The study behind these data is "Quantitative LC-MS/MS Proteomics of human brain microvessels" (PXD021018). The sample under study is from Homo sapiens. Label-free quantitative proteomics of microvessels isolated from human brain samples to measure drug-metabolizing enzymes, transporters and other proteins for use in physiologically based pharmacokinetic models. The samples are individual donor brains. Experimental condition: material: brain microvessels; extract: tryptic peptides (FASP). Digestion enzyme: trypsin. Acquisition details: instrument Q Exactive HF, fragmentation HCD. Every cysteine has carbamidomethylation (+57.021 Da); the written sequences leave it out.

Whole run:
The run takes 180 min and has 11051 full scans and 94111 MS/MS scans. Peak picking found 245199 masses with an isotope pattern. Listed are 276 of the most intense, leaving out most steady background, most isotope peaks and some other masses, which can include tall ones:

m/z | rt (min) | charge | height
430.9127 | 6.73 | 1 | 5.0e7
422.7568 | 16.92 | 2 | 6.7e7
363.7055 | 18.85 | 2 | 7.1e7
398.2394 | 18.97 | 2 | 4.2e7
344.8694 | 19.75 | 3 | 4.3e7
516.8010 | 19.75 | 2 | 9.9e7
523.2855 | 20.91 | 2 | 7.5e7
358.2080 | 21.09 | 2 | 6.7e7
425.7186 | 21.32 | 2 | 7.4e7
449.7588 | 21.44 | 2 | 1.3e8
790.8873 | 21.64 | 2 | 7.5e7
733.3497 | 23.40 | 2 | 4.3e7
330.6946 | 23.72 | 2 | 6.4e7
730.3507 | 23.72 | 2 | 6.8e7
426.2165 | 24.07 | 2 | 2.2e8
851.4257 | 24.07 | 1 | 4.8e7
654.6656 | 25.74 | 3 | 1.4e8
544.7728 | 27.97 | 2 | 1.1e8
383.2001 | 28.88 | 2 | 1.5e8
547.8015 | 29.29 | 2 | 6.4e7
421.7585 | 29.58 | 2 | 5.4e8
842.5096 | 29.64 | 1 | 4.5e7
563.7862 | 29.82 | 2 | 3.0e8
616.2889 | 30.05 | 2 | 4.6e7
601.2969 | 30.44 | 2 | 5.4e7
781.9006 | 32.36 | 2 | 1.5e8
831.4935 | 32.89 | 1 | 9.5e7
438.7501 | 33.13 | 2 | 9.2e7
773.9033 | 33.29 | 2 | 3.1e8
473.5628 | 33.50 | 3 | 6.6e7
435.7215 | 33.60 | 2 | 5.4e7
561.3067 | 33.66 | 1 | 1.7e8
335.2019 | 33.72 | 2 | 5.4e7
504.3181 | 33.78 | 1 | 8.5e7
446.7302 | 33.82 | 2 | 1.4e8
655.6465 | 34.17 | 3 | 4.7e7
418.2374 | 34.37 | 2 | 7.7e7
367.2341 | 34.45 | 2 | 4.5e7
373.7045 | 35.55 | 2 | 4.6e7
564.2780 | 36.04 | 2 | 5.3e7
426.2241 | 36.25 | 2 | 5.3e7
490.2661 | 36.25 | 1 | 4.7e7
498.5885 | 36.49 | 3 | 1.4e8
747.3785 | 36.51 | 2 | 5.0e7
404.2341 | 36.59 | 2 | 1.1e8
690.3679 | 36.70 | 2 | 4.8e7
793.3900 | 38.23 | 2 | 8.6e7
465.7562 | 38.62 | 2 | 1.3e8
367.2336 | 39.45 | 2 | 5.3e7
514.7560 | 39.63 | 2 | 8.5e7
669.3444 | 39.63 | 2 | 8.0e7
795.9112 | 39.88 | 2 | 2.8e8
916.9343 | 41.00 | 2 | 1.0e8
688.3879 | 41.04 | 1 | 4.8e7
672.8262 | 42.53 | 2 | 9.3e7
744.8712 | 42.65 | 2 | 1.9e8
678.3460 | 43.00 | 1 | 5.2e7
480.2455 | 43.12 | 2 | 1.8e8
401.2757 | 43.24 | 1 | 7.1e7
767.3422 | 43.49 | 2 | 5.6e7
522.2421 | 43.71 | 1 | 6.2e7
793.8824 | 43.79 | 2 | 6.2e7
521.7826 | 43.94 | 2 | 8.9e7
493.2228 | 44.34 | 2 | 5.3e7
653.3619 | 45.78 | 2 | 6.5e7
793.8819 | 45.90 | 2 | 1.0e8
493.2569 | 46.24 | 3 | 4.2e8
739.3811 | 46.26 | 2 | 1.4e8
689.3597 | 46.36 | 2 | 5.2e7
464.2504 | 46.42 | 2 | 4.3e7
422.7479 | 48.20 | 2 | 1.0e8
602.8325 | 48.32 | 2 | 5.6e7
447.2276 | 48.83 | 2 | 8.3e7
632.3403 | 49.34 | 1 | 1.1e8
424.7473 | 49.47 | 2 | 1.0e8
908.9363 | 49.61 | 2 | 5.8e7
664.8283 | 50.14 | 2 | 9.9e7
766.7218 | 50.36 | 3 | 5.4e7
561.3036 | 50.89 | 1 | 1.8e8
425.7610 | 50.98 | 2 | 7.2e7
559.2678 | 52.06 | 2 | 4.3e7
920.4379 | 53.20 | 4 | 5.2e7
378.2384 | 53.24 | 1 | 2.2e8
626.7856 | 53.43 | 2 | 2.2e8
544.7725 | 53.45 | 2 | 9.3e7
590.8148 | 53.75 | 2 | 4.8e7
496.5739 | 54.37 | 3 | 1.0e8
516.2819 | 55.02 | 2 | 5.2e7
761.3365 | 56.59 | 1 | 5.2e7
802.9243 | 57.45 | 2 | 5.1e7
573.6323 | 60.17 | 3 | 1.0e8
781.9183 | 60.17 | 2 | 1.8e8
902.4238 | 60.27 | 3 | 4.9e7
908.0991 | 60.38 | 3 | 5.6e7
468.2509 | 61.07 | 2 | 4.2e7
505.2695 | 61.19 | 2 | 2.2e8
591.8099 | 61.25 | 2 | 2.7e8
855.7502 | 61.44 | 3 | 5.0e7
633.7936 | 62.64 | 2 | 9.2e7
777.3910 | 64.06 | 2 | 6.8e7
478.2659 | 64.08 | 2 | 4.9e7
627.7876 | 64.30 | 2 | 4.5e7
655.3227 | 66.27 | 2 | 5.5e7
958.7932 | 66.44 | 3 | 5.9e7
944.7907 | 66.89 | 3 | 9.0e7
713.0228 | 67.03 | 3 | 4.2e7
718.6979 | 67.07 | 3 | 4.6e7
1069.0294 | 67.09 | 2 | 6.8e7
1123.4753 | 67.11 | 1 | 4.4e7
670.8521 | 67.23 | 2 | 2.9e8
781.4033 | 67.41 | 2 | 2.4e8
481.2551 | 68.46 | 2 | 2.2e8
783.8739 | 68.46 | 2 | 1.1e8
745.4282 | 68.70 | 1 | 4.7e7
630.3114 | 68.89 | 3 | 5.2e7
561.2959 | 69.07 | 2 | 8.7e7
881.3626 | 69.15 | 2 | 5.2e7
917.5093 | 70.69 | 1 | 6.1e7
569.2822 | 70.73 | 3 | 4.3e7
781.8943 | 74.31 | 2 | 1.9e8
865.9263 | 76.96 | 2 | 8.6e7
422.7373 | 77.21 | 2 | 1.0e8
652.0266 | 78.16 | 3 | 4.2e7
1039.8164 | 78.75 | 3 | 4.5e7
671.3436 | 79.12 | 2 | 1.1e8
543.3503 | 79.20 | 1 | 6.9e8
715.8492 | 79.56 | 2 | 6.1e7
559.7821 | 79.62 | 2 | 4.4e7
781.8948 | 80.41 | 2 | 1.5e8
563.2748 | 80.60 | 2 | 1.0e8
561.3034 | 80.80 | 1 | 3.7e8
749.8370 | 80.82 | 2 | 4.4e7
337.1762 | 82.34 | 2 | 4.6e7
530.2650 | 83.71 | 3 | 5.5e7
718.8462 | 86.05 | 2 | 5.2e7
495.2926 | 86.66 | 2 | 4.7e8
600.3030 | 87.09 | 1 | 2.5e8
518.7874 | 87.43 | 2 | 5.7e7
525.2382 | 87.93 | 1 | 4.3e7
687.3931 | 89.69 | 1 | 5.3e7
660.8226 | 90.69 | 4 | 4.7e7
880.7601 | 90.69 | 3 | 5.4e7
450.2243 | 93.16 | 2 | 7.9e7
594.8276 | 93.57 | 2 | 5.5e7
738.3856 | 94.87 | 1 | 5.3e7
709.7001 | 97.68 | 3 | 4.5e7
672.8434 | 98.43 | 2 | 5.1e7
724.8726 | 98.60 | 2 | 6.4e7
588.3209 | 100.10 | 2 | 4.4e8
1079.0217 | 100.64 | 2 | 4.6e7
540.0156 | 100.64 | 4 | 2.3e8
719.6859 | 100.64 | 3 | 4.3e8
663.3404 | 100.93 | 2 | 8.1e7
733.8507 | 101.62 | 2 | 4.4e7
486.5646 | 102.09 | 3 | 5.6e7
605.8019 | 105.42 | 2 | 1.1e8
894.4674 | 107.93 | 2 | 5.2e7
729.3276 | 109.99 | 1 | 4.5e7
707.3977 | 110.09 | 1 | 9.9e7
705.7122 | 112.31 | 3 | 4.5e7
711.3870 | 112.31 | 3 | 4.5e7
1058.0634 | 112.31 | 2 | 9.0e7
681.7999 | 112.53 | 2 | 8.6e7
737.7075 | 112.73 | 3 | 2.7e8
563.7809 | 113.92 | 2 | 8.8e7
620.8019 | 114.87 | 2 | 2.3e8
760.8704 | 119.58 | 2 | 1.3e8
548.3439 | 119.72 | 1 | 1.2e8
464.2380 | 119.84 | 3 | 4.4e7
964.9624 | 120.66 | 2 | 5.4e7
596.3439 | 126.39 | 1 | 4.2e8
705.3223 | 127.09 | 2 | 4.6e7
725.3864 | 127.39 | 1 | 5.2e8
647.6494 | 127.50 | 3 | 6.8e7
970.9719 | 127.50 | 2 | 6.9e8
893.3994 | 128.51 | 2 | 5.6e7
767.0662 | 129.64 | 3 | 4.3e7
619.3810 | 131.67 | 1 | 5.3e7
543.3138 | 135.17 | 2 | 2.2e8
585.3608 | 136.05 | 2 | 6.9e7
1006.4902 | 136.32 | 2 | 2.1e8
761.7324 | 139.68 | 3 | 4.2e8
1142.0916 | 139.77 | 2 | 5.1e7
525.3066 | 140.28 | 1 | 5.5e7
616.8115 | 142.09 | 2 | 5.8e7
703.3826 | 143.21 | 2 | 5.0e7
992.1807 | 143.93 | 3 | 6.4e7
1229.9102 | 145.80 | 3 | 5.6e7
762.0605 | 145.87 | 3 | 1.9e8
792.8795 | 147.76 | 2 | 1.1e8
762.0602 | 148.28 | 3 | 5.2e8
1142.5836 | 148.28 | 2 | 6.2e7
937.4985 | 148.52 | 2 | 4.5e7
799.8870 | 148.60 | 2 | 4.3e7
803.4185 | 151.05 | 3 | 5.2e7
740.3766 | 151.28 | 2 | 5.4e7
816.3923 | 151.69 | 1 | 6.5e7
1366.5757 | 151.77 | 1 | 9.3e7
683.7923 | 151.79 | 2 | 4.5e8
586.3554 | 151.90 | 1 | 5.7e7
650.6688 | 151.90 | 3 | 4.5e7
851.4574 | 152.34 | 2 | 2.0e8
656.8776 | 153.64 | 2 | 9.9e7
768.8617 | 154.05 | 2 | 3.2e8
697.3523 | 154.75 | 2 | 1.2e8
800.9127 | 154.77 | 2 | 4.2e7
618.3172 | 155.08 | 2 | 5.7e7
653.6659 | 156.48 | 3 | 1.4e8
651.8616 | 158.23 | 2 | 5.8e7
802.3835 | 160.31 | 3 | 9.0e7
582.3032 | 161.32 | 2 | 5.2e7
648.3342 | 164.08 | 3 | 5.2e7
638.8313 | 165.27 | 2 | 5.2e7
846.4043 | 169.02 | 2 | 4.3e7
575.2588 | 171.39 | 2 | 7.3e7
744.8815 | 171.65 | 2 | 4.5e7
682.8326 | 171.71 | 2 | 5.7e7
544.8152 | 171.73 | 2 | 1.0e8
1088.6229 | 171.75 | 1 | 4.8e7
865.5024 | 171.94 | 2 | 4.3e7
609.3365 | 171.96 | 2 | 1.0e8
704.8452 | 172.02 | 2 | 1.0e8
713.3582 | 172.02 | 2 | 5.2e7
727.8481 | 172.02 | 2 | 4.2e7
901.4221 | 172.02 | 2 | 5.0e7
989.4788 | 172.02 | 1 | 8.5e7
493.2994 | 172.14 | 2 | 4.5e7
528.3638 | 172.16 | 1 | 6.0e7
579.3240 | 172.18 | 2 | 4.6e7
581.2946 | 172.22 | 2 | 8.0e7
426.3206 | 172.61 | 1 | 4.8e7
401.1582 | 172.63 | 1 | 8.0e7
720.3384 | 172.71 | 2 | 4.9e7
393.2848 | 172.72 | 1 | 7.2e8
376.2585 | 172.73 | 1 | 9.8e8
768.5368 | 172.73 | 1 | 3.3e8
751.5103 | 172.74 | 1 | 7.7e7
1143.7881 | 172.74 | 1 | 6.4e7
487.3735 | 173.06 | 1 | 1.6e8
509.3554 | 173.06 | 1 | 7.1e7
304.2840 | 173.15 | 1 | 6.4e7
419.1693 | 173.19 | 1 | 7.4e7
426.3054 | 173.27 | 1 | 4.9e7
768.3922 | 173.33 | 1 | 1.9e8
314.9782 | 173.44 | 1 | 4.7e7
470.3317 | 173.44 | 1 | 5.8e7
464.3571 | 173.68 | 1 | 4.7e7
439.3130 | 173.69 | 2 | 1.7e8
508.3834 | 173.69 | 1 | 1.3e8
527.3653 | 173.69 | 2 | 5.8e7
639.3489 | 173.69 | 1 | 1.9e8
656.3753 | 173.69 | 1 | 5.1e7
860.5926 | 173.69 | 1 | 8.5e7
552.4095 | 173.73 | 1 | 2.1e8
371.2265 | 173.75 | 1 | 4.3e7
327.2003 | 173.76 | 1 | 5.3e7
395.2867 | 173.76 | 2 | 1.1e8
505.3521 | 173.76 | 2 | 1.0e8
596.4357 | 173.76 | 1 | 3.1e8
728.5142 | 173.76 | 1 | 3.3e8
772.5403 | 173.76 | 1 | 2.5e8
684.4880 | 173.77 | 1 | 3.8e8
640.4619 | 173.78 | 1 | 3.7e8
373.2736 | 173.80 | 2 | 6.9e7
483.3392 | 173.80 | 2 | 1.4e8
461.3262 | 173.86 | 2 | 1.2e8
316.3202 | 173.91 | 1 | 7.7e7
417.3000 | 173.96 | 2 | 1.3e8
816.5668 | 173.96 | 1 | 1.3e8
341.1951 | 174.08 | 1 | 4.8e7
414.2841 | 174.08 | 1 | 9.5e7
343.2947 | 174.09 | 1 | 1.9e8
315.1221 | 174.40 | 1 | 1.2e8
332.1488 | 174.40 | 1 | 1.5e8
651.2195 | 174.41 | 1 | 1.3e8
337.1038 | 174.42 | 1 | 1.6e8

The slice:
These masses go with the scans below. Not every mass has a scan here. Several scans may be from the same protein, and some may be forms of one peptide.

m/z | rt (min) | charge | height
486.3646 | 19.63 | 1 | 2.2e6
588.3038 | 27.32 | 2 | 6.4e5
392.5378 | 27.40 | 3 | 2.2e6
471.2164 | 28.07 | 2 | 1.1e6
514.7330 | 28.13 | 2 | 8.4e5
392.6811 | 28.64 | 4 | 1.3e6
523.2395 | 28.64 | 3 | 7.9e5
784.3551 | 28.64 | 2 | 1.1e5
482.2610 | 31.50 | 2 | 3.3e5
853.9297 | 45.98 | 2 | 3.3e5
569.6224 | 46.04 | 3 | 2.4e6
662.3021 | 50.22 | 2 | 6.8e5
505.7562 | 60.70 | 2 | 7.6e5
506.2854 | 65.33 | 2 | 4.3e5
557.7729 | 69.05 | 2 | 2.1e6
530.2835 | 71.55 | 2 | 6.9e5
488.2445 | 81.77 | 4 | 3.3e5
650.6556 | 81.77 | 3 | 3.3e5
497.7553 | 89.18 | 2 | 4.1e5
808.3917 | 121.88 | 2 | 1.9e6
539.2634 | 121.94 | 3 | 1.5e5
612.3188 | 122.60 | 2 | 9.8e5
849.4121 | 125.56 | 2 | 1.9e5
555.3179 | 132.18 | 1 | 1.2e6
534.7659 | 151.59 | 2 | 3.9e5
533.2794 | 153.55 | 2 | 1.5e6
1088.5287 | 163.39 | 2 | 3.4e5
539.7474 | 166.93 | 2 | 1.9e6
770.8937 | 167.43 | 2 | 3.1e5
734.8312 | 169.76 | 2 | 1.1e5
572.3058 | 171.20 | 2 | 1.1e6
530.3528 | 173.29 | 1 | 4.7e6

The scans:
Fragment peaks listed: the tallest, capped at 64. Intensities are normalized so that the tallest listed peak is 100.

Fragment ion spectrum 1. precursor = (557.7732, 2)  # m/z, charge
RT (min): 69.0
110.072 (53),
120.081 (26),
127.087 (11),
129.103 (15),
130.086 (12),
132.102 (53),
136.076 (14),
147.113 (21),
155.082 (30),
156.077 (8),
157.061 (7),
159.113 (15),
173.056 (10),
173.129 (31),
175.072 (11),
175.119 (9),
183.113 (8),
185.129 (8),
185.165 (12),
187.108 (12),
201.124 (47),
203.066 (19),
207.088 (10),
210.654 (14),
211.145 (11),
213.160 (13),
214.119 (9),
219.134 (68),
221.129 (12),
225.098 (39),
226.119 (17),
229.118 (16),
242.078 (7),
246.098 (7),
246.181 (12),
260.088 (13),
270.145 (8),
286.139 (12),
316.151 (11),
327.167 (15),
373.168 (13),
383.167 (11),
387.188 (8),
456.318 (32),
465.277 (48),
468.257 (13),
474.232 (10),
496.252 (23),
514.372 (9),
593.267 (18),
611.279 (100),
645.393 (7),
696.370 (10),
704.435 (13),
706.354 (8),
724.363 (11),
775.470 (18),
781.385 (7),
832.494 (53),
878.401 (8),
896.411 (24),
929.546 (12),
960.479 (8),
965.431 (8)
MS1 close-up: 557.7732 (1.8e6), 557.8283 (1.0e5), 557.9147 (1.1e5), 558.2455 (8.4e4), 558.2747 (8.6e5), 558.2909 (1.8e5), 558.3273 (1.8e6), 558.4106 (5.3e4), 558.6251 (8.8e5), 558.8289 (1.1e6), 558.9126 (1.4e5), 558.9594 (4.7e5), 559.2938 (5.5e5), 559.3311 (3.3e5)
Putative peptide: HSTGIDIGDSL (confidence 0.99)
Ion assignments: 611.279 b6, 219.134 y2, 132.102 y1, 110.072 imm. H, 201.124 y2-H2O, 225.098 b2, 896.411 b9, 496.252 b5, 203.066 int(DS), 593.267 b6-H2O, 229.118 int(ID), 468.257 a5, 260.088 int(GDS), 373.168 y4-H2O, 286.139 int(GID), 724.363 b7, 316.151 y3-H2O, 175.072 int(DS-CO), 383.167 b4, 207.088 b2-H2O, 173.056 int(GD), 696.370 a7, 706.354 b7-H2O, 387.188 int(TGID), 878.401 b9-H2O, 965.431 b10-H2O, 781.385 b8, 242.078 int(GDS-H2O)

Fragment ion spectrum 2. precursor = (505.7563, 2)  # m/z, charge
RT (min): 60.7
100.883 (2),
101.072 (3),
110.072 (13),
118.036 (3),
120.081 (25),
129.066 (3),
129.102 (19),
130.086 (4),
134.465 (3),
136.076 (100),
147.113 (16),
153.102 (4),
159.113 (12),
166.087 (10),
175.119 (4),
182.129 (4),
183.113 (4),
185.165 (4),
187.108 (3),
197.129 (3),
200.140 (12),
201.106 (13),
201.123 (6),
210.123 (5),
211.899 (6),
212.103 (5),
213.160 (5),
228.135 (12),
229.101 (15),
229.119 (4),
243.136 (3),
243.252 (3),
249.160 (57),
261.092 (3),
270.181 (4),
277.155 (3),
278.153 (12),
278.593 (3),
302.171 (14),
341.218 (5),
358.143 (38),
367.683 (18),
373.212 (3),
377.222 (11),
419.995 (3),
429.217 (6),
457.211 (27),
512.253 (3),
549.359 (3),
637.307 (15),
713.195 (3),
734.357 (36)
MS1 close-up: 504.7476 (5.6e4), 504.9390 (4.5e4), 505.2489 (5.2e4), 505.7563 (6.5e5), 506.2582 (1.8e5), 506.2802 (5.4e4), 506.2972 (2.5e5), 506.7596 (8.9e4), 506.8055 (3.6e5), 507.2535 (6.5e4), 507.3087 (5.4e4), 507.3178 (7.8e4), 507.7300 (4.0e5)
Putative peptide: IYPMEVMK (confidence 0.98)
Ion assignments: 136.076 imm. Y, 249.160 a2, 358.143 int(PME), 734.357 y6, 457.211 int(PMEV), 129.102 y1-H2O, 367.683 y6++, 147.113 y1, 229.101 int(PM), 637.307 y5, 201.106 int(PM-CO), 278.153 y2, 377.222 y3, 201.123 int(EV-CO), 130.086 y1-NH3, 229.119 int(EV), 277.155 b2, 261.092 int(ME)

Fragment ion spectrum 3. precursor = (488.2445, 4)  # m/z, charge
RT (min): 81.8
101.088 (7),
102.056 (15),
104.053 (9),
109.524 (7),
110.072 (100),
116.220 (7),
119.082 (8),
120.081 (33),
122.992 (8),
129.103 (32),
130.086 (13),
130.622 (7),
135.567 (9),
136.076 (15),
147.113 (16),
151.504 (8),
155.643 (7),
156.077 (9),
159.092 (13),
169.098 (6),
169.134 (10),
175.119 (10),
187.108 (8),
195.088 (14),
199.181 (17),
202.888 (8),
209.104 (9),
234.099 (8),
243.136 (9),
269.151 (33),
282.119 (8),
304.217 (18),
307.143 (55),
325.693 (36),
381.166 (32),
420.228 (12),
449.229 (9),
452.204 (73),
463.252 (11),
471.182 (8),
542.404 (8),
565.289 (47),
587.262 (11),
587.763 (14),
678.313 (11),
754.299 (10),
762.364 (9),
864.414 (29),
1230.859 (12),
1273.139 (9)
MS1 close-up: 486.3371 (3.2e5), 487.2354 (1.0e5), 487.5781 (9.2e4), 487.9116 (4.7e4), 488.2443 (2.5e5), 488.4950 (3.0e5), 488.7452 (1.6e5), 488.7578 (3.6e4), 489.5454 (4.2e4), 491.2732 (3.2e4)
Putative peptide: GWHAIIVDGHSVEELCK (confidence 0.99)
Ion assignments: 110.072 imm. H, 452.204 b4, 307.143 y2, 565.289 b5, 381.166 b3, 129.103 y1-H2O, 864.414 y7, 147.113 y1, 102.056 imm. E, 587.763 y10++ isotope, 195.088 int(GH), 130.086 y1-NH3, 159.092 imm. W, 420.228 y3, 587.262 y10++, 678.313 y5, 209.104 int(HA), 243.136 int(EL), 282.119 int(GHS), 187.108 int(SV), 169.098 int(SV-H2O)

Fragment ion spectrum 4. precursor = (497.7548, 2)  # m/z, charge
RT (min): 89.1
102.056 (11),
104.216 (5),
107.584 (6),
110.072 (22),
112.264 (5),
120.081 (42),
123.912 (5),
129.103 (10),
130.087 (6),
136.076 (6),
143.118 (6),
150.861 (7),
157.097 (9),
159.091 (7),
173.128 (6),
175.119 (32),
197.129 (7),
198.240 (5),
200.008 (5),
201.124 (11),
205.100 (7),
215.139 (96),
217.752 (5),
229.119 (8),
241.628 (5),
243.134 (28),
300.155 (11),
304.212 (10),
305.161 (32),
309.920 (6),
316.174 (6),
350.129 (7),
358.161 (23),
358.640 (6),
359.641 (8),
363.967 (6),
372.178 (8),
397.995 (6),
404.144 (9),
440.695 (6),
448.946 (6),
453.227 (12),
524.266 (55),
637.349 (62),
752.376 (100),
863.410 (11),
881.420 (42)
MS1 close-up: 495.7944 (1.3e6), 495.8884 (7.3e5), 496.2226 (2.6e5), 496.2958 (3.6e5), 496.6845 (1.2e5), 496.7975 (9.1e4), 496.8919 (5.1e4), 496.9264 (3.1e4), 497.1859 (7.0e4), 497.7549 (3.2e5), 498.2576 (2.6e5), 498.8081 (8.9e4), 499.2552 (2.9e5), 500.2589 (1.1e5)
Putative peptide: LEDLAMFR (confidence 0.95)
Ion assignments: 752.376 y6, 215.139 a2, 637.349 y5, 524.266 y4, 881.420 y7, 120.081 imm. F, 305.161 y2-NH3, 175.119 y1, 243.134 b2, 358.161 b3, 453.227 y3, 102.056 imm. E, 300.155 int(DLA), 863.410 y7-H2O, 201.124 int(DL-CO), 229.119 int(DL)

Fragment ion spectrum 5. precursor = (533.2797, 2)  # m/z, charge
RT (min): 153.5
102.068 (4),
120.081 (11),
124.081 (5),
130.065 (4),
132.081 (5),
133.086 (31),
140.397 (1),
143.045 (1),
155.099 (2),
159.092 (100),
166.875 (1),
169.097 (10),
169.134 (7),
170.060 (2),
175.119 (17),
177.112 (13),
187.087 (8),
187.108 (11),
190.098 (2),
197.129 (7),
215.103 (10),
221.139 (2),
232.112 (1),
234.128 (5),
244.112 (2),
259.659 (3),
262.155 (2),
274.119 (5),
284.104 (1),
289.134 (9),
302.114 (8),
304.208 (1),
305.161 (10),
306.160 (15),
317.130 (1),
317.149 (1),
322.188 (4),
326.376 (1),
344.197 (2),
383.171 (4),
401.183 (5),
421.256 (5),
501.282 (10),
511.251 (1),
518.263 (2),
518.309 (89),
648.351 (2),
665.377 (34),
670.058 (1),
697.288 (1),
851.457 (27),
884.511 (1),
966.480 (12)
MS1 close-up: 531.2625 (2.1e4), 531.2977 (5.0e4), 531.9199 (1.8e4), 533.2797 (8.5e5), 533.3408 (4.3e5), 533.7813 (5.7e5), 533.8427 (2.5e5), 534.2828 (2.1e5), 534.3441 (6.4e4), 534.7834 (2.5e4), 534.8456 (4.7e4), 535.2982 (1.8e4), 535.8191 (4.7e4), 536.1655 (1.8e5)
Putative peptide: VDWFPVFR (confidence 0.99)
Ion assignments: 159.092 imm. W, 518.309 y4, 665.377 y5, 851.457 y6, 175.119 y1, 966.480 y7, 120.081 imm. F, 187.108 a2, 305.161 y2-NH3, 501.282 y4-NH3, 215.103 b2, 302.114 int(DW), 169.134 int(PV-CO), 197.129 int(PV), 421.256 y3, 401.183 b3, 274.119 int(DW-CO), 322.188 y2, 383.171 b3-H2O, 259.659 y4++, 344.197 int(FPV), 648.351 y5-NH3

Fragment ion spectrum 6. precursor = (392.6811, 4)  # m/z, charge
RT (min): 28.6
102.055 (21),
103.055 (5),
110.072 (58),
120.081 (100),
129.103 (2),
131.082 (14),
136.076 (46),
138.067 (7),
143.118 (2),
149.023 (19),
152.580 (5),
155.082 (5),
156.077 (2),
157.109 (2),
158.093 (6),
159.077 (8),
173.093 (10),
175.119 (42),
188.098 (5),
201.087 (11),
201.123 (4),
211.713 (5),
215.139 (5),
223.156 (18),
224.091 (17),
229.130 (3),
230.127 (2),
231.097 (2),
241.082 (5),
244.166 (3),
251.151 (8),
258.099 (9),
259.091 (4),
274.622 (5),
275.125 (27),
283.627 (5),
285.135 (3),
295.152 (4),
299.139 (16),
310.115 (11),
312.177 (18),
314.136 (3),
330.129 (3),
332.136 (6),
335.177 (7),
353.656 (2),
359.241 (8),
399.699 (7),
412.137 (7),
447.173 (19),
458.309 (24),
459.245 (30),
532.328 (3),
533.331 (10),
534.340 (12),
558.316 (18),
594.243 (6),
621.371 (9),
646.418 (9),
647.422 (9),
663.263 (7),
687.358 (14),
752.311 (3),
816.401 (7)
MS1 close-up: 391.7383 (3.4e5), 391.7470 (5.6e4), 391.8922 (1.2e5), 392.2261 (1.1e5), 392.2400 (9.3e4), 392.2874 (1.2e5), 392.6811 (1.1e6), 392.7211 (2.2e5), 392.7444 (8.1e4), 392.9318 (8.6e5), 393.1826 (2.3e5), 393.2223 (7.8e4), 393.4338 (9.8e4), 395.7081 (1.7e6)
Putative peptide: HHGDFSAEEVFHR (confidence 0.99)
Ion assignments: 120.081 imm. F, 110.072 imm. H, 175.119 y1, 459.245 y3, 275.125 b2, 102.055 imm. E, 447.173 b4, 312.177 y2, 558.316 y4, 224.091 b4++, 131.082 int(SA-CO), 687.358 y5, 201.087 int(AE), 310.115 int(HGD), 173.093 int(AE-CO), 159.077 int(SA), 138.067 b2++, 816.401 y6, 399.699 y6-H2O++, 335.177 y5-H2O++, 663.263 b6-H2O, 332.136 b6-H2O++, 594.243 b5, 158.093 y1-NH3, 241.082 int(EE-H2O), 295.152 y2-NH3, 259.091 int(EE), 285.135 int(FH), 314.136 b3-H2O, 330.129 int(AEE), 752.311 b7, 231.097 int(EE-CO), 230.127 y3++, 157.109 y1-H2O

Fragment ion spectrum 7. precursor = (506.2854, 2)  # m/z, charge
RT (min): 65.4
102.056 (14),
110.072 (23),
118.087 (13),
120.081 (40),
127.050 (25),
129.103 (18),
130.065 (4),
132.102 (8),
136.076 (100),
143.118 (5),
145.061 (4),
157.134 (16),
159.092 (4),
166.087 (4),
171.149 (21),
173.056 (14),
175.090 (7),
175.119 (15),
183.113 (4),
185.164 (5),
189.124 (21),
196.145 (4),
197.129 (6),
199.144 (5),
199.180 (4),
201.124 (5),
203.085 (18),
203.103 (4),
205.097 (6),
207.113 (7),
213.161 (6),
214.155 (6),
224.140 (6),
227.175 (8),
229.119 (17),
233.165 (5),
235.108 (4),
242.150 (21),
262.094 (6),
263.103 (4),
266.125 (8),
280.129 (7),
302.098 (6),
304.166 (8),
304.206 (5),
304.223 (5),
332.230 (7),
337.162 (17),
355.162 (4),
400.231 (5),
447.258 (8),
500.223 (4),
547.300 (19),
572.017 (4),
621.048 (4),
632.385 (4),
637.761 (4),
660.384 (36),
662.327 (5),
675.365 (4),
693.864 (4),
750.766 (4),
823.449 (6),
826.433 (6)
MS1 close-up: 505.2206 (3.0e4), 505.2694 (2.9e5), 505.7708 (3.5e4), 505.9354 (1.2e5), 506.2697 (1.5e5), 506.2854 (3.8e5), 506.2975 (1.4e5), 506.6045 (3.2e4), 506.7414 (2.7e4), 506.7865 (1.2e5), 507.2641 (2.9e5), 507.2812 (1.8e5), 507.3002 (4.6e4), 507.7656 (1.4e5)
Putative peptide: GHAAPILYAV (confidence 0.99)
Ion assignments: 136.076 imm. Y, 660.384 b7, 110.072 imm. H, 189.124 y2, 547.300 b6, 337.162 b4, 118.087 y1, 447.258 y4-H2O, 266.125 b3, 823.449 b8, 632.385 a7

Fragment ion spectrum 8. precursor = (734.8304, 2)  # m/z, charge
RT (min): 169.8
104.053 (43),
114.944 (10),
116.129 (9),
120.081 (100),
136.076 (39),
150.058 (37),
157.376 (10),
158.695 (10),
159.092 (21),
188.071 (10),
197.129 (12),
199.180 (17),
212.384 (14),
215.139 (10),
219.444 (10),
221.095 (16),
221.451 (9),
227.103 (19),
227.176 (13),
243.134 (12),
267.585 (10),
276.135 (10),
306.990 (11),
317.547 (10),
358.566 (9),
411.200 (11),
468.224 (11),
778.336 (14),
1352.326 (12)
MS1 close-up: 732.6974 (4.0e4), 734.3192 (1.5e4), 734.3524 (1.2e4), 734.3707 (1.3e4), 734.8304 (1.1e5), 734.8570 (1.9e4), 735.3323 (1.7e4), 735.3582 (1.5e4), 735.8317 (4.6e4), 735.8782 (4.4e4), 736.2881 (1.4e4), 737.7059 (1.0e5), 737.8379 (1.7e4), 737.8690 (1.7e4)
Putative peptide: QFMEIEPEMLAM (confidence 0.70)
Ion assignments: 120.081 imm. F, 104.053 imm. M, 150.058 y1, 227.103 int(EP), 221.095 y2, 778.336 b6, 243.134 int(EI), 215.139 int(EI-CO), 276.135 b2

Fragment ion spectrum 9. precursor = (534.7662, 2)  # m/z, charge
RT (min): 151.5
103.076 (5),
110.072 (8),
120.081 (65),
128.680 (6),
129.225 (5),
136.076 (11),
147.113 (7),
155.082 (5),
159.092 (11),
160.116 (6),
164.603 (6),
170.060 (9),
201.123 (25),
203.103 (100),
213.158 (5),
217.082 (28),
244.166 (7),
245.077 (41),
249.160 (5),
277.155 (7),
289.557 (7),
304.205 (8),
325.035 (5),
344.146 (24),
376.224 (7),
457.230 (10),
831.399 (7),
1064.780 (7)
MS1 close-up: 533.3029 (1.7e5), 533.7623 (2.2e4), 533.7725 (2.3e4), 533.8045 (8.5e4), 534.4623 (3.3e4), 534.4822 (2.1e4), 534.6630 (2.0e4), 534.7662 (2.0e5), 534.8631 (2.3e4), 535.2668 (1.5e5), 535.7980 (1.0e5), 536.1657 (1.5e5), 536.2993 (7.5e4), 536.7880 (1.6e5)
Putative peptide: DEVLYVFPS (confidence 0.95)
Ion assignments: 203.103 y2, 120.081 imm. F, 245.077 b2, 217.082 a2, 344.146 b3, 136.076 imm. Y, 457.230 b4, 277.155 int(LY), 376.224 int(VLY), 249.160 int(LY-CO), 213.158 int(VL)

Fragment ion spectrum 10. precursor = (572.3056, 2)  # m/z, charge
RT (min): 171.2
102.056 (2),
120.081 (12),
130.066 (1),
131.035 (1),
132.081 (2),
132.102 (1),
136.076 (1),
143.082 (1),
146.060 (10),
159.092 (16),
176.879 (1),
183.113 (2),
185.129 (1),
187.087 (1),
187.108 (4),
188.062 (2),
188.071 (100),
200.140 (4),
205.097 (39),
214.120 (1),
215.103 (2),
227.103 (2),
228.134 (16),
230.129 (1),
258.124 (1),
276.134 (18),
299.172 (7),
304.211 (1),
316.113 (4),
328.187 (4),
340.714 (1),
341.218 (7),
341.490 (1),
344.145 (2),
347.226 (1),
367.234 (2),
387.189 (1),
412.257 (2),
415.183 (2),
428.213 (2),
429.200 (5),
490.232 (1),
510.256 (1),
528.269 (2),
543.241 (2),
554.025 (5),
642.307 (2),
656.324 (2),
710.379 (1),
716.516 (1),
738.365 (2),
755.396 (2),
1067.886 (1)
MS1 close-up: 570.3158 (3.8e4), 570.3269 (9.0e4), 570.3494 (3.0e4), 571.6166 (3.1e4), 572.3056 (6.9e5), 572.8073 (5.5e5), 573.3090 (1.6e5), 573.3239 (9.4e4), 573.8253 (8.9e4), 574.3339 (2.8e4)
Putative peptide: INLAEDVLAW (confidence 0.99)
Ion assignments: 205.097 y1, 276.134 y2, 228.134 b2, 159.092 imm. W, 341.218 b3, 299.172 int(NLA), 429.200 int(LAED), 316.113 int(AED), 200.140 a2, 328.187 int(DVL), 428.213 int(NLAE), 738.365 b7-NH3, 656.324 b6, 415.183 int(AEDV), 412.257 b4, 102.056 imm. E, 755.396 b7, 344.145 int(EDV), 187.087 y1-H2O, 258.124 y2-H2O

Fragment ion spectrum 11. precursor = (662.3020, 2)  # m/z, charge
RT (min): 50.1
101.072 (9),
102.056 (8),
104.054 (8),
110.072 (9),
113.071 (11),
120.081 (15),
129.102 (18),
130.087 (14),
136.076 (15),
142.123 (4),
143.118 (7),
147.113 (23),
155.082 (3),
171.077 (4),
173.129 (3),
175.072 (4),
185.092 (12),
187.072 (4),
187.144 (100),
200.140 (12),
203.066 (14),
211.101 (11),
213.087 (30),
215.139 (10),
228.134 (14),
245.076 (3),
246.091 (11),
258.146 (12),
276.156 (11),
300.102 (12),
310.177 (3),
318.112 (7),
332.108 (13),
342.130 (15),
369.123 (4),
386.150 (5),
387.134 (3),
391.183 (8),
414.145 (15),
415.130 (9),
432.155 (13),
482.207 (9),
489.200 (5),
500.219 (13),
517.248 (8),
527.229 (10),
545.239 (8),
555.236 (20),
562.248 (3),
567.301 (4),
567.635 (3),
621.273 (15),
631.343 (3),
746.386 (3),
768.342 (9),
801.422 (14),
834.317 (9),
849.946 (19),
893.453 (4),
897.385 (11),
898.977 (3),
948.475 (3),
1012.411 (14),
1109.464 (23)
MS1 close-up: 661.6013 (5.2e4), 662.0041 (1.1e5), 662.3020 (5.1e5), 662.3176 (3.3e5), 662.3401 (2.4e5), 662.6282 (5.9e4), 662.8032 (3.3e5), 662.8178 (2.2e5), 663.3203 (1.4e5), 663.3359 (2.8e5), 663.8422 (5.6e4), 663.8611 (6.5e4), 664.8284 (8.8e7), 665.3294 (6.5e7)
Putative peptide: TIPDEFTEDEK (confidence 0.99)
Ion assignments: 187.144 a2, 1109.464 y9, 147.113 y1, 555.236 y9++, 129.102 y1-H2O, 120.081 imm. F, 342.130 int(PDE), 621.273 y5, 1012.411 y8, 130.087 y1-NH3, 258.146 y2-H2O, 276.156 y2, 897.385 y7, 215.139 b2, 768.342 y6, 391.183 y3, 102.056 imm. E, 489.200 int(PDEF)

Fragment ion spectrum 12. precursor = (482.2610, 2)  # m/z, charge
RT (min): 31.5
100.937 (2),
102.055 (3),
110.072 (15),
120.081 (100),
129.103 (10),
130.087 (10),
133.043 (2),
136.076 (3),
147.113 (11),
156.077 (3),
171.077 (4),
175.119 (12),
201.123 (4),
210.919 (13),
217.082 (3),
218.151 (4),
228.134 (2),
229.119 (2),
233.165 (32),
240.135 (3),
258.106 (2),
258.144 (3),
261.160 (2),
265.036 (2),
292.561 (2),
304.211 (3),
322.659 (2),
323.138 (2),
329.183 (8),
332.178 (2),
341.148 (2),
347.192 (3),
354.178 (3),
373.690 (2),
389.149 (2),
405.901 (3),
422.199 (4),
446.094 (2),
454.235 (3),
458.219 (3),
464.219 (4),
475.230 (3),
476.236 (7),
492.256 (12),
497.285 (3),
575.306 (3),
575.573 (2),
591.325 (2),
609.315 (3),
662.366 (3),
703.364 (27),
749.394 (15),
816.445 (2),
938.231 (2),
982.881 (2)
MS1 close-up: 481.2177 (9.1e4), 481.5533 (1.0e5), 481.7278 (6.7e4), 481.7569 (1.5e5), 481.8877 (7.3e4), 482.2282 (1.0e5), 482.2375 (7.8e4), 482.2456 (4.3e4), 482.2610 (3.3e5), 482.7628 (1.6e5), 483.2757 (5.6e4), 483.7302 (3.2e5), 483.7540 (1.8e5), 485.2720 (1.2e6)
Putative peptide: FLGAVEEAK (confidence 0.99)
Ion assignments: 120.081 imm. F, 233.165 a2, 703.364 y7, 147.113 y1, 129.103 y1-H2O, 130.087 y1-NH3, 329.183 y3-H2O, 476.236 y4, 218.151 y2, 201.123 y2-NH3, 347.192 y3, 575.306 y5, 102.055 imm. E, 816.445 y8, 229.119 int(VE), 228.134 int(GAV), 261.160 b2

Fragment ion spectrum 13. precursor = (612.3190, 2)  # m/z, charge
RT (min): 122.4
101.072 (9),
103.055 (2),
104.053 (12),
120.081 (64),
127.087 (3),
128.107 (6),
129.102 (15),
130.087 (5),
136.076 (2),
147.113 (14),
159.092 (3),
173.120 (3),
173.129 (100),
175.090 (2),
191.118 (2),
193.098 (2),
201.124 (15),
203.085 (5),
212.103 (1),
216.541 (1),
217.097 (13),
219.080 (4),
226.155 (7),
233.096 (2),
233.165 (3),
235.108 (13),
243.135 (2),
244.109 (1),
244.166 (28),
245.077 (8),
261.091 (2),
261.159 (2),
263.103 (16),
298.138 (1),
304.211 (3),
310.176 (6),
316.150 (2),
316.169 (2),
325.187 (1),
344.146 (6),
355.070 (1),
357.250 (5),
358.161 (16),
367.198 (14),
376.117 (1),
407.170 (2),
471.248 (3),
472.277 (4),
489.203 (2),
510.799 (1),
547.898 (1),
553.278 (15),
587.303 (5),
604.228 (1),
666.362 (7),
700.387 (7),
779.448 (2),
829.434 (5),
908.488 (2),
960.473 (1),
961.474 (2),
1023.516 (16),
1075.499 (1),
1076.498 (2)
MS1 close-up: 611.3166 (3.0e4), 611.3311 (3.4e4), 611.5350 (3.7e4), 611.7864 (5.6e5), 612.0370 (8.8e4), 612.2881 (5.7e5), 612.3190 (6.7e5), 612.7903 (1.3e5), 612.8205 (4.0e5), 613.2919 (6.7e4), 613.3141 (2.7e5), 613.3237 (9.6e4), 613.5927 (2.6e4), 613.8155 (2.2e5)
Putative peptide: TVDELLWGYK (confidence 0.99)
Ion assignments: 173.129 a2, 1023.516 y8, 358.161 int(DEL), 553.278 y4, 201.124 b2, 129.102 y1-H2O, 367.198 y3, 147.113 y1, 245.077 int(DE), 666.362 y5, 344.146 int(VDE), 310.176 y2, 130.087 y1-NH3, 159.092 imm. W, 471.248 int(DELL), 779.448 y6, 908.488 y7, 243.135 int(EL), 407.170 int(WGY), 136.076 imm. Y, 316.150 b3, 244.109 int(WG), 298.138 b3-H2O

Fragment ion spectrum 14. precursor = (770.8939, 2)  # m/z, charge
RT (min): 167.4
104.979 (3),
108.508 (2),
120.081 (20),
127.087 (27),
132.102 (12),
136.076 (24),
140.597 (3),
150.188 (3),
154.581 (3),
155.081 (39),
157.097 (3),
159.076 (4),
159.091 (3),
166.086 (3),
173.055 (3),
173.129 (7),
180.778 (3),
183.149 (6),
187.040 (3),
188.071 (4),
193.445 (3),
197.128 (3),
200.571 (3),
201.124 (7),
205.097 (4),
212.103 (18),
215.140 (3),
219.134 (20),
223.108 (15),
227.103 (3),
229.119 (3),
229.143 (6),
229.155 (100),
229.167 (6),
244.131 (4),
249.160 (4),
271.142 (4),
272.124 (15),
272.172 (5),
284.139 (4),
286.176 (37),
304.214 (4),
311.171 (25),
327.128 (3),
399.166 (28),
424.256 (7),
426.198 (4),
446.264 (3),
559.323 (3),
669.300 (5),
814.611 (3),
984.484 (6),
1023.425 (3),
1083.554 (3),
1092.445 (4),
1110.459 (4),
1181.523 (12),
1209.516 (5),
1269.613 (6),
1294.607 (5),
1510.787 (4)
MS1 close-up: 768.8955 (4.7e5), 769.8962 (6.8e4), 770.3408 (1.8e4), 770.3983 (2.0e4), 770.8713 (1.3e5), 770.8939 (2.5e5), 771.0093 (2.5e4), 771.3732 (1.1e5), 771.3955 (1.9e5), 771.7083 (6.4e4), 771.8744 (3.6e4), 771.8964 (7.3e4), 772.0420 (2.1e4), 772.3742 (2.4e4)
Putative peptide: VGNPWDPNVLYGPL (confidence 0.75)
Ion assignments: 229.155 y2, 286.176 y3, 399.166 int(PWD), 311.171 int(PNV), 136.076 imm. Y, 132.102 y1, 424.256 int(PNVL), 669.300 b6, 426.198 int(DPNV), 271.142 b3, 327.128 int(DPN), 159.091 imm. W, 157.097 b2

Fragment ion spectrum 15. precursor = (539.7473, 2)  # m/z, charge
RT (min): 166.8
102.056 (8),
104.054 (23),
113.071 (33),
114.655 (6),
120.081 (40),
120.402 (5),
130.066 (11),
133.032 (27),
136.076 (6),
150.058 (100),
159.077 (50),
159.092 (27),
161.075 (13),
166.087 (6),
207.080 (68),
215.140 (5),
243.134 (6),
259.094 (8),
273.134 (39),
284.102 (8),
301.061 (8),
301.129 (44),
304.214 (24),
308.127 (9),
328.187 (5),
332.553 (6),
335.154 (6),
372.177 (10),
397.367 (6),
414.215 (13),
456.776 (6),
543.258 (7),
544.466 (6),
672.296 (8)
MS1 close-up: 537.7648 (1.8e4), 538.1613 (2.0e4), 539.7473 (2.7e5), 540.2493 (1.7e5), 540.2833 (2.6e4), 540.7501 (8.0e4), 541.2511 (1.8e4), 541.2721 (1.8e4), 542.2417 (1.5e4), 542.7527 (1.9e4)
Putative peptide: NWIEEVTGM (confidence 0.99)
Ion assignments: 150.058 y1, 207.080 y2, 159.077 int(TG), 301.129 b2, 273.134 a2, 159.092 imm. W, 104.054 imm. M, 414.215 b3, 372.177 int(IEE), 308.127 y3, 259.094 int(EE), 672.296 b5, 102.056 imm. E, 284.102 b2-NH3, 543.258 b4, 243.134 int(IE), 215.140 int(IE-CO)

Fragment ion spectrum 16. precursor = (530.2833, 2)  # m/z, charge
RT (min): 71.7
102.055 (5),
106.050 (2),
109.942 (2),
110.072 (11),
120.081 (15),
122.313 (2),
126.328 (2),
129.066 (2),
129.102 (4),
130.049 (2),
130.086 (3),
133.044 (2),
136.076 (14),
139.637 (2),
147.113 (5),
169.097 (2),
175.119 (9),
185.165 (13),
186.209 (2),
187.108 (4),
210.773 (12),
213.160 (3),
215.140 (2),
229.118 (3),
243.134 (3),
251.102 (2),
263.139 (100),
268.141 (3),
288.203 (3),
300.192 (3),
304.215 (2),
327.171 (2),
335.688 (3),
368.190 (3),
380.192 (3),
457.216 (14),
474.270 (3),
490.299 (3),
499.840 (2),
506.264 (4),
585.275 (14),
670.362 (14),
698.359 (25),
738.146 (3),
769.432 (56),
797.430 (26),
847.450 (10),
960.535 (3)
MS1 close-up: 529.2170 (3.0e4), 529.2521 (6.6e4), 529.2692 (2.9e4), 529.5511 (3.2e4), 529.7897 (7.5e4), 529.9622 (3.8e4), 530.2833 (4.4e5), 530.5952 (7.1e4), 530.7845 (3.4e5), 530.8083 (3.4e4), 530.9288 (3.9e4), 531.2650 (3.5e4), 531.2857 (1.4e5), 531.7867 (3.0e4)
Putative peptide: QRGDQLVPF (confidence 0.95)
Ion assignments: 263.139 y2, 769.432 a7, 797.430 b7, 698.359 b6, 120.081 imm. F, 585.275 b5, 670.362 a6, 457.216 b4, 185.165 int(LV-CO), 268.141 b2-NH3, 213.160 int(LV)

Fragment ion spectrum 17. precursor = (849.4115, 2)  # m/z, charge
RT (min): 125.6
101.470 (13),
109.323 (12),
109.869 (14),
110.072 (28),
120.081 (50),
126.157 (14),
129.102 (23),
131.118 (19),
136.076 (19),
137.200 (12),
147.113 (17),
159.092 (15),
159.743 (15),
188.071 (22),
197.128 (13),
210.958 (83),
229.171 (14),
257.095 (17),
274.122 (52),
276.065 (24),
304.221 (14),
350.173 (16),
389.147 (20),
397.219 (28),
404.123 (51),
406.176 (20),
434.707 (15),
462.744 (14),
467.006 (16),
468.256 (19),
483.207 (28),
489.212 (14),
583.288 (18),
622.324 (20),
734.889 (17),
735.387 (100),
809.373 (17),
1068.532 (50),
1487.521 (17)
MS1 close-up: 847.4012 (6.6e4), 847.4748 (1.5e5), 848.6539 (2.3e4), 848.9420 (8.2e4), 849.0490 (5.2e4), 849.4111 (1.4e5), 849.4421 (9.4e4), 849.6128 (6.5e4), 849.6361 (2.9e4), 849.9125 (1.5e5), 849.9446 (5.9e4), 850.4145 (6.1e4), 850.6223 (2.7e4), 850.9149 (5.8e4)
Putative peptide: ICDQISDAVLDAHLQ (confidence 0.90)
Ion assignments: 274.122 b2, 404.123 int(CDQ), 1068.532 y10, 397.219 y3, 110.072 imm. H, 389.147 b3, 468.256 y4, 583.288 y5

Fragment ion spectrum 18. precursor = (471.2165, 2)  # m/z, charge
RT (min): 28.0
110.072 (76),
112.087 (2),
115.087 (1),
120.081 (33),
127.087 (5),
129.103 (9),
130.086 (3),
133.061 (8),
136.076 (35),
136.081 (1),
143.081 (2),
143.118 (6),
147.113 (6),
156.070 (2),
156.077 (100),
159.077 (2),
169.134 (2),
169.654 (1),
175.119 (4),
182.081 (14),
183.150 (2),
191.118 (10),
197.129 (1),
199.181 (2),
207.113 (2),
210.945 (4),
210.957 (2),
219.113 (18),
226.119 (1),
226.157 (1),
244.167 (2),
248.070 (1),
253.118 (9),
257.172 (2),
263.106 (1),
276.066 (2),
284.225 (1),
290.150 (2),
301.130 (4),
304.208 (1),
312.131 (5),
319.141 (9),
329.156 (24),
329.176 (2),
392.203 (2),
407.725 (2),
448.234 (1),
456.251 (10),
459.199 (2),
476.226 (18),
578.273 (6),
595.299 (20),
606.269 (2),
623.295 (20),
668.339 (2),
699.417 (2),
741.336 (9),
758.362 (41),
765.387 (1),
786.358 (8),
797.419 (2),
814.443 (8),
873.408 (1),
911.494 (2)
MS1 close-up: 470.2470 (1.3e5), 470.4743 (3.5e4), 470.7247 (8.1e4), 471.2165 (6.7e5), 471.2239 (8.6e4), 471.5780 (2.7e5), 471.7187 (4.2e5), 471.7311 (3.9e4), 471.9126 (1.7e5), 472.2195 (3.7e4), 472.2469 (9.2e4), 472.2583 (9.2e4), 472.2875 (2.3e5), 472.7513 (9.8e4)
Putative peptide: RGDFFYH (confidence 0.90)
Ion assignments: 156.077 y1, 110.072 imm. H, 758.362 a6, 136.076 imm. Y, 120.081 imm. F, 329.156 b3, 623.295 b5, 595.299 a5, 476.226 b4, 319.141 y2, 786.358 b6, 312.131 b3-NH3, 301.130 y2-H2O, 112.087 imm. R-NH3, 606.269 b5-NH3, 459.199 b4-NH3, 448.234 a4

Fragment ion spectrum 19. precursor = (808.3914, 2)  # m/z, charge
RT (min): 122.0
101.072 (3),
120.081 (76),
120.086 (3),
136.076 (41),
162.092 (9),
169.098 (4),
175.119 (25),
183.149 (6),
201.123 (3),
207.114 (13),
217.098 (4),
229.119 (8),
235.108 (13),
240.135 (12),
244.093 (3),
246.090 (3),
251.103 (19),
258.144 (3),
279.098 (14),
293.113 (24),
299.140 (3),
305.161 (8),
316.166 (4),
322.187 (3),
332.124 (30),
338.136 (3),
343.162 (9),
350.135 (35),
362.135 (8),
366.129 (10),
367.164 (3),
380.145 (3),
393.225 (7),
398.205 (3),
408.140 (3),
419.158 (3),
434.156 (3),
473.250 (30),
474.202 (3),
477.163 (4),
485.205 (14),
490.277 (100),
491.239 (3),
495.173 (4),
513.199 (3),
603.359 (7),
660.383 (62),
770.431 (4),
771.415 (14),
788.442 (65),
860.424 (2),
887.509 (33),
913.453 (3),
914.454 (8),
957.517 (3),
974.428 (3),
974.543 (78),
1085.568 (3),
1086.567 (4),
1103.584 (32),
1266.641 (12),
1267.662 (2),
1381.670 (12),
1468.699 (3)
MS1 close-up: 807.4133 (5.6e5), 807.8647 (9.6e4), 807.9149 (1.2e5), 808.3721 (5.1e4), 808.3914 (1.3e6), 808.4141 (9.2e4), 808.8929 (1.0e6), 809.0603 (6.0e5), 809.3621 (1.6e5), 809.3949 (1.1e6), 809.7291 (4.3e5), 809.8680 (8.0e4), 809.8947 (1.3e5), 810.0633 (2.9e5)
Putative peptide: FSDYESVQGLPAFR (confidence 0.99)
Ion assignments: 490.277 y4, 974.543 y9, 120.081 imm. F, 788.442 y7, 660.383 y6, 136.076 imm. Y, 350.135 b3, 887.509 y8, 1103.584 y10, 332.124 b3-H2O, 473.250 y4-NH3, 175.119 y1, 293.113 int(YE), 251.103 int(DY-CO), 279.098 int(DY), 485.205 a4, 771.415 y7-NH3, 207.114 a2, 235.108 b2, 1381.670 y12, 1266.641 y11, 366.129 int(SDY), 362.135 int(YES-H2O), 305.161 y2-NH3, 603.359 y5, 393.225 y3, 495.173 int(SDYE), 169.098 int(PA), 316.166 int(PAF), 217.098 b2-H2O, 1086.567 y10-NH3, 513.199 b4, 1085.568 y10-H2O, 408.140 int(DYE), 322.187 y2, 101.072 imm. Q, 380.145 int(YES), 957.517 y9-NH3, 1468.699 y13

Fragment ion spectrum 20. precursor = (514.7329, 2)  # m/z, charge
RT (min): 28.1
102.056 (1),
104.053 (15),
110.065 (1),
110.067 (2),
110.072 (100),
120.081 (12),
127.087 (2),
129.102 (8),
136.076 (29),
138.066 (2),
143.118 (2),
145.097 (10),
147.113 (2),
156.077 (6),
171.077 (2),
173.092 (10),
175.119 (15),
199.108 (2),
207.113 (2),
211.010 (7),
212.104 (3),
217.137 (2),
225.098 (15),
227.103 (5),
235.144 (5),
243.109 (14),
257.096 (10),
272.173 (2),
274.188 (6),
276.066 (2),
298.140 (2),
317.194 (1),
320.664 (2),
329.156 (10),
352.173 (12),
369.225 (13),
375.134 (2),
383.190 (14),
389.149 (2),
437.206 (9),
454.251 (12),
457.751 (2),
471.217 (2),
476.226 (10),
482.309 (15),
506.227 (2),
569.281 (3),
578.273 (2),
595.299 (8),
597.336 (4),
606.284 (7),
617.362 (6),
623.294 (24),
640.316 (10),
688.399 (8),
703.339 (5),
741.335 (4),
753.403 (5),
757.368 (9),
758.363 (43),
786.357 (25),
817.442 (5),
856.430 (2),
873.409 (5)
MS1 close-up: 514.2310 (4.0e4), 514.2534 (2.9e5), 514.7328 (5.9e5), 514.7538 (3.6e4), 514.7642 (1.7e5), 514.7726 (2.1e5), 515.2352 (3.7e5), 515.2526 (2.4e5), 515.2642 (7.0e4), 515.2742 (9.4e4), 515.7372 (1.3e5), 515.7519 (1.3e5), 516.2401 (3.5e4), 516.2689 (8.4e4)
Relative to scan 18, this peptide measures about 87.03 Da heavier. Shared peaks include that scan's b3, b4, b5 and b6. Moved by the same mass: that scan's y1 to 243.109 (y2 here).
Putative peptide: RGDFFYHS (confidence 0.90)
Ion assignments: 110.072 imm. H, 758.363 a6, 136.076 imm. Y, 786.357 b6, 623.294 b5, 225.098 y2-H2O, 243.109 y2, 120.081 imm. F, 329.156 b3, 476.226 b4, 595.299 a5

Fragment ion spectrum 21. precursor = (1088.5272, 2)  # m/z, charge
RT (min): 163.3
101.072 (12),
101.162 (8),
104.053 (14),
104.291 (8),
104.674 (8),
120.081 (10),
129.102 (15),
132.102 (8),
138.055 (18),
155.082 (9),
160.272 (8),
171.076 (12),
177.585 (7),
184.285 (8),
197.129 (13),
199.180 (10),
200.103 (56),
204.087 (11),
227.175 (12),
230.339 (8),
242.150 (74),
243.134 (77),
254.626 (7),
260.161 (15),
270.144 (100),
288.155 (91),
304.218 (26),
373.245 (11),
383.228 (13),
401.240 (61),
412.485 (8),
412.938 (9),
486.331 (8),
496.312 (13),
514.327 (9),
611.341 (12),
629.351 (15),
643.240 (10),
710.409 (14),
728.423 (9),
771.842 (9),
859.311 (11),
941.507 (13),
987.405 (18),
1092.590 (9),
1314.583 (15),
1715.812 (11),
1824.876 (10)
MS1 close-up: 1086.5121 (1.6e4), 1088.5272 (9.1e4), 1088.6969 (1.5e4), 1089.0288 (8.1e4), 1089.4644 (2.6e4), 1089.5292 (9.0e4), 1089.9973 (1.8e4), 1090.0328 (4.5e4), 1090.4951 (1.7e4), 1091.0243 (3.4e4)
Putative peptide: SSILLDVKPWDDETDMAQL (confidence 0.90)
Ion assignments: 270.144 b3-H2O, 288.155 b3, 243.134 y2-NH3, 242.150 y2-H2O, 401.240 b4, 200.103 int(AQ), 629.351 b6, 260.161 y2, 104.053 imm. M, 710.409 b7-H2O, 383.228 b4-H2O, 496.312 b5-H2O, 227.175 int(IL), 611.341 b6-H2O, 101.072 imm. Q, 373.245 a4, 199.180 int(IL-CO), 643.240 int(PWDDE), 514.327 b5, 728.423 b7, 486.331 a5, 132.102 y1

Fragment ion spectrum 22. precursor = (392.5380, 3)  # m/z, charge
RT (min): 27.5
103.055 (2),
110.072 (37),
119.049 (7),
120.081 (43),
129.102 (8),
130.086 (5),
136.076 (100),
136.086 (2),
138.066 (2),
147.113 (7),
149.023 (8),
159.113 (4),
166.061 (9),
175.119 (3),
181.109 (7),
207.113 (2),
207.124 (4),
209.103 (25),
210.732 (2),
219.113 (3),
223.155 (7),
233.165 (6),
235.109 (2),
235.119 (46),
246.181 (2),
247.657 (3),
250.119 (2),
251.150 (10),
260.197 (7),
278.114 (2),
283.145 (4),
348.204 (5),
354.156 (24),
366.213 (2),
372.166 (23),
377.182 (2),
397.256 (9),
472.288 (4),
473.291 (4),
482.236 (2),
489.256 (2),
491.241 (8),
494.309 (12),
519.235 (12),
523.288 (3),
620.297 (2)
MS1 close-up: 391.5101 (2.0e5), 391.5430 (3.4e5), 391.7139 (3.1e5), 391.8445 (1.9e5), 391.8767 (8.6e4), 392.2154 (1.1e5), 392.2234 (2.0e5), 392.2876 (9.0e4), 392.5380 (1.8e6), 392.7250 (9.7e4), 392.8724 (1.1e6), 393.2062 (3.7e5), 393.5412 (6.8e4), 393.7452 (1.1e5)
Putative peptide: HAYFYPHLK (confidence 0.99)
Ion assignments: 136.076 imm. Y, 235.119 int(PH), 120.081 imm. F, 110.072 imm. H, 209.103 b2, 354.156 b3-H2O, 372.166 b3, 494.309 y4, 519.235 b4, 251.150 int(HL), 397.256 y3, 129.102 y1-H2O, 491.241 a4, 181.109 a2, 260.197 y2, 147.113 y1, 223.155 int(HL-CO), 348.204 int(PHL), 130.086 y1-NH3, 207.124 int(PH-CO), 247.657 y4++, 207.113 int(AY-CO), 235.109 int(AY)

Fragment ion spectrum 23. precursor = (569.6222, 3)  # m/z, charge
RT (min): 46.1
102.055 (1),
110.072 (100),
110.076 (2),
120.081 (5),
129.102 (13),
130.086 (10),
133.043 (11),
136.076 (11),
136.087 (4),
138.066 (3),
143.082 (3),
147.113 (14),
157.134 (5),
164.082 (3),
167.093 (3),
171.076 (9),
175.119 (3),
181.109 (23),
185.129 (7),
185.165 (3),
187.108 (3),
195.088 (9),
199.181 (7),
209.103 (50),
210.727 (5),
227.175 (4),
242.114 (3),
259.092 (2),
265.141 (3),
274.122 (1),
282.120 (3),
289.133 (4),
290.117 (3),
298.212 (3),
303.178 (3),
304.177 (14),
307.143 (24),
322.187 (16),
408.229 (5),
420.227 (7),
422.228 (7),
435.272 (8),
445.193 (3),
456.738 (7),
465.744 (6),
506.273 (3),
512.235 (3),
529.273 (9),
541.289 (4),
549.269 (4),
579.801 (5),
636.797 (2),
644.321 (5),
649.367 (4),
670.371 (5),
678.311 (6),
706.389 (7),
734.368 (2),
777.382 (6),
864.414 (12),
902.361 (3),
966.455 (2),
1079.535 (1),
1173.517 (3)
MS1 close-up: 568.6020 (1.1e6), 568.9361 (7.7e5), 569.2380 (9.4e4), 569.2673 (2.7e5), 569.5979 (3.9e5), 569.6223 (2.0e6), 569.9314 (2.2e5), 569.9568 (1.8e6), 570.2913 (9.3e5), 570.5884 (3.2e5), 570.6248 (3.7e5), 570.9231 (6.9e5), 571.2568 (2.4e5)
Compared with scan 3, this peptide measures about 243.10 Da lighter. The peaks in common include that scan's y1, y2, y3, y5 and y7. Shifted by that mass: scan 3's b4 to 209.103 (b2 here), b5 to 322.187 (b3 here).
Putative peptide: HAIIVDGHSVEELCK (confidence 0.99)
Ion assignments: 110.072 imm. H, 209.103 b2, 307.143 y2, 181.109 a2, 322.187 b3, 304.177 b3-H2O, 147.113 y1, 129.102 y1-H2O, 864.414 y7, 133.043 imm. C(cam), 130.086 y1-NH3, 195.088 int(GH), 435.272 b4, 706.389 b7, 199.181 int(II-CO), 420.227 y3, 456.738 b9-H2O++, 185.129 int(AI), 422.228 b8++, 678.311 y5, 777.382 y6, 465.744 b9++, 644.321 b12++, 579.801 b11++, 157.134 int(AI-CO), 649.367 b6, 227.175 int(II), 289.133 y2-H2O, 549.269 y4, 282.120 int(GHS), 290.117 y2-NH3, 506.273 b10-H2O++, 298.212 int(AII), 445.193 int(SVEE), 187.108 int(SV), 1173.517 y10, 167.093 int(GH-CO), 259.092 int(EE), 636.797 y11++, 102.055 imm. E, 274.122 int(LC)

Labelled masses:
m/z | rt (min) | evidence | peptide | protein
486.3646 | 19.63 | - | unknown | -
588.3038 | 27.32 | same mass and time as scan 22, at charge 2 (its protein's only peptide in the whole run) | HAYFYPHLK | IBSP (rests on one peptide)
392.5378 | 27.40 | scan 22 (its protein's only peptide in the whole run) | HAYFYPHLK | IBSP (rests on one peptide)
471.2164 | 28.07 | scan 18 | RGDFFYH | TMEM43
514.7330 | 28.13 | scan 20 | RGDFFYHS | TMEM43
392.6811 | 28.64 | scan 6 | HHGDFSAEEVFHR | TMEM43
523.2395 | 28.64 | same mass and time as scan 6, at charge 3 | HHGDFSAEEVFHR | TMEM43
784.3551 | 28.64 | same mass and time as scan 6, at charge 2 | HHGDFSAEEVFHR | TMEM43
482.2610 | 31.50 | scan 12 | FLGAVEEAK | ALDH7A1
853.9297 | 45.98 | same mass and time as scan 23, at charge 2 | HAIIVDGHSVEELCK | TKT
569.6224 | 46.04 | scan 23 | HAIIVDGHSVEELCK | TKT
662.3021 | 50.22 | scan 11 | TIPDEFTEDEK | SLC25A24
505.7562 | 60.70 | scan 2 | IYPMEVMK | SLC25A24
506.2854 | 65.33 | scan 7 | GHAAPILYAV | TKT
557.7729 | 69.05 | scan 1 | HSTGIDIGDSL | SLC25A24
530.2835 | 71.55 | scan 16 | QRGDQLVPF | TMEM43
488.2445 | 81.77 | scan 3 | GWHAIIVDGHSVEELCK | TKT
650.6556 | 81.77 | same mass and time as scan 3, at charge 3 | GWHAIIVDGHSVEELCK | TKT
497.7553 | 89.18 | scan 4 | LEDLAMFR | TKT (or a close relative)
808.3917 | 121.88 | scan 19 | FSDYESVQGLPAFR | SCARB2
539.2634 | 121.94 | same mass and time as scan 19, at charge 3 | FSDYESVQGLPAFR | SCARB2
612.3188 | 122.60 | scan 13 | TVDELLWGYK | SCARB2
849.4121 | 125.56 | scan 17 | ICDQISDAVLDAHLQ | MAT2A
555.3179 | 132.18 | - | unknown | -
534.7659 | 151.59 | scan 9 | DEVLYVFPS | SCARB2
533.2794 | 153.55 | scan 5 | VDWFPVFR | TMEM43
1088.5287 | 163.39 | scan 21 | SSILLDVKPWDDETDMAQL | EEF1D
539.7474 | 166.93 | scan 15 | NWIEEVTGM | CNN3
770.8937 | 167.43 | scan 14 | VGNPWDPNVLYGPL (uncertain) | ALDH7A1, if the peptide is right
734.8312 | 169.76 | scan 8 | QFMEIEPEMLAM (uncertain) | NCLN, if the peptide is right
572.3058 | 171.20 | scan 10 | INLAEDVLAW | NCLN
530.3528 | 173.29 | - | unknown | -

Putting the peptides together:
- Scans 1, 2 and 11: 3 peptides of Mitochondrial adenyl nucleotide antiporter SLC25A24 (SLC25A24, Q6NUK1). These scans cover residues 168-189 and 306-313 of its 477 residues.
- Scans 3, 4, 7 and 23: 4 peptides of Transketolase (TKT, P29401). These scans cover residues 76-85, 210-226 and 431-438 of its 623 residues. 1 of the peptides could also come from a close relative.
- Scans 5, 6, 16, 18 and 20: 5 peptides of Transmembrane protein 43 (TMEM43, Q9BTV4). These scans cover residues 221-228, 267-275, 287-299 and 334-341 of its 400 residues.
- Scans 9, 13 and 19: 3 peptides of Lysosome membrane protein 2 (SCARB2, Q14108). These scans cover residues 172-181, 263-271 and 281-294 of its 478 residues.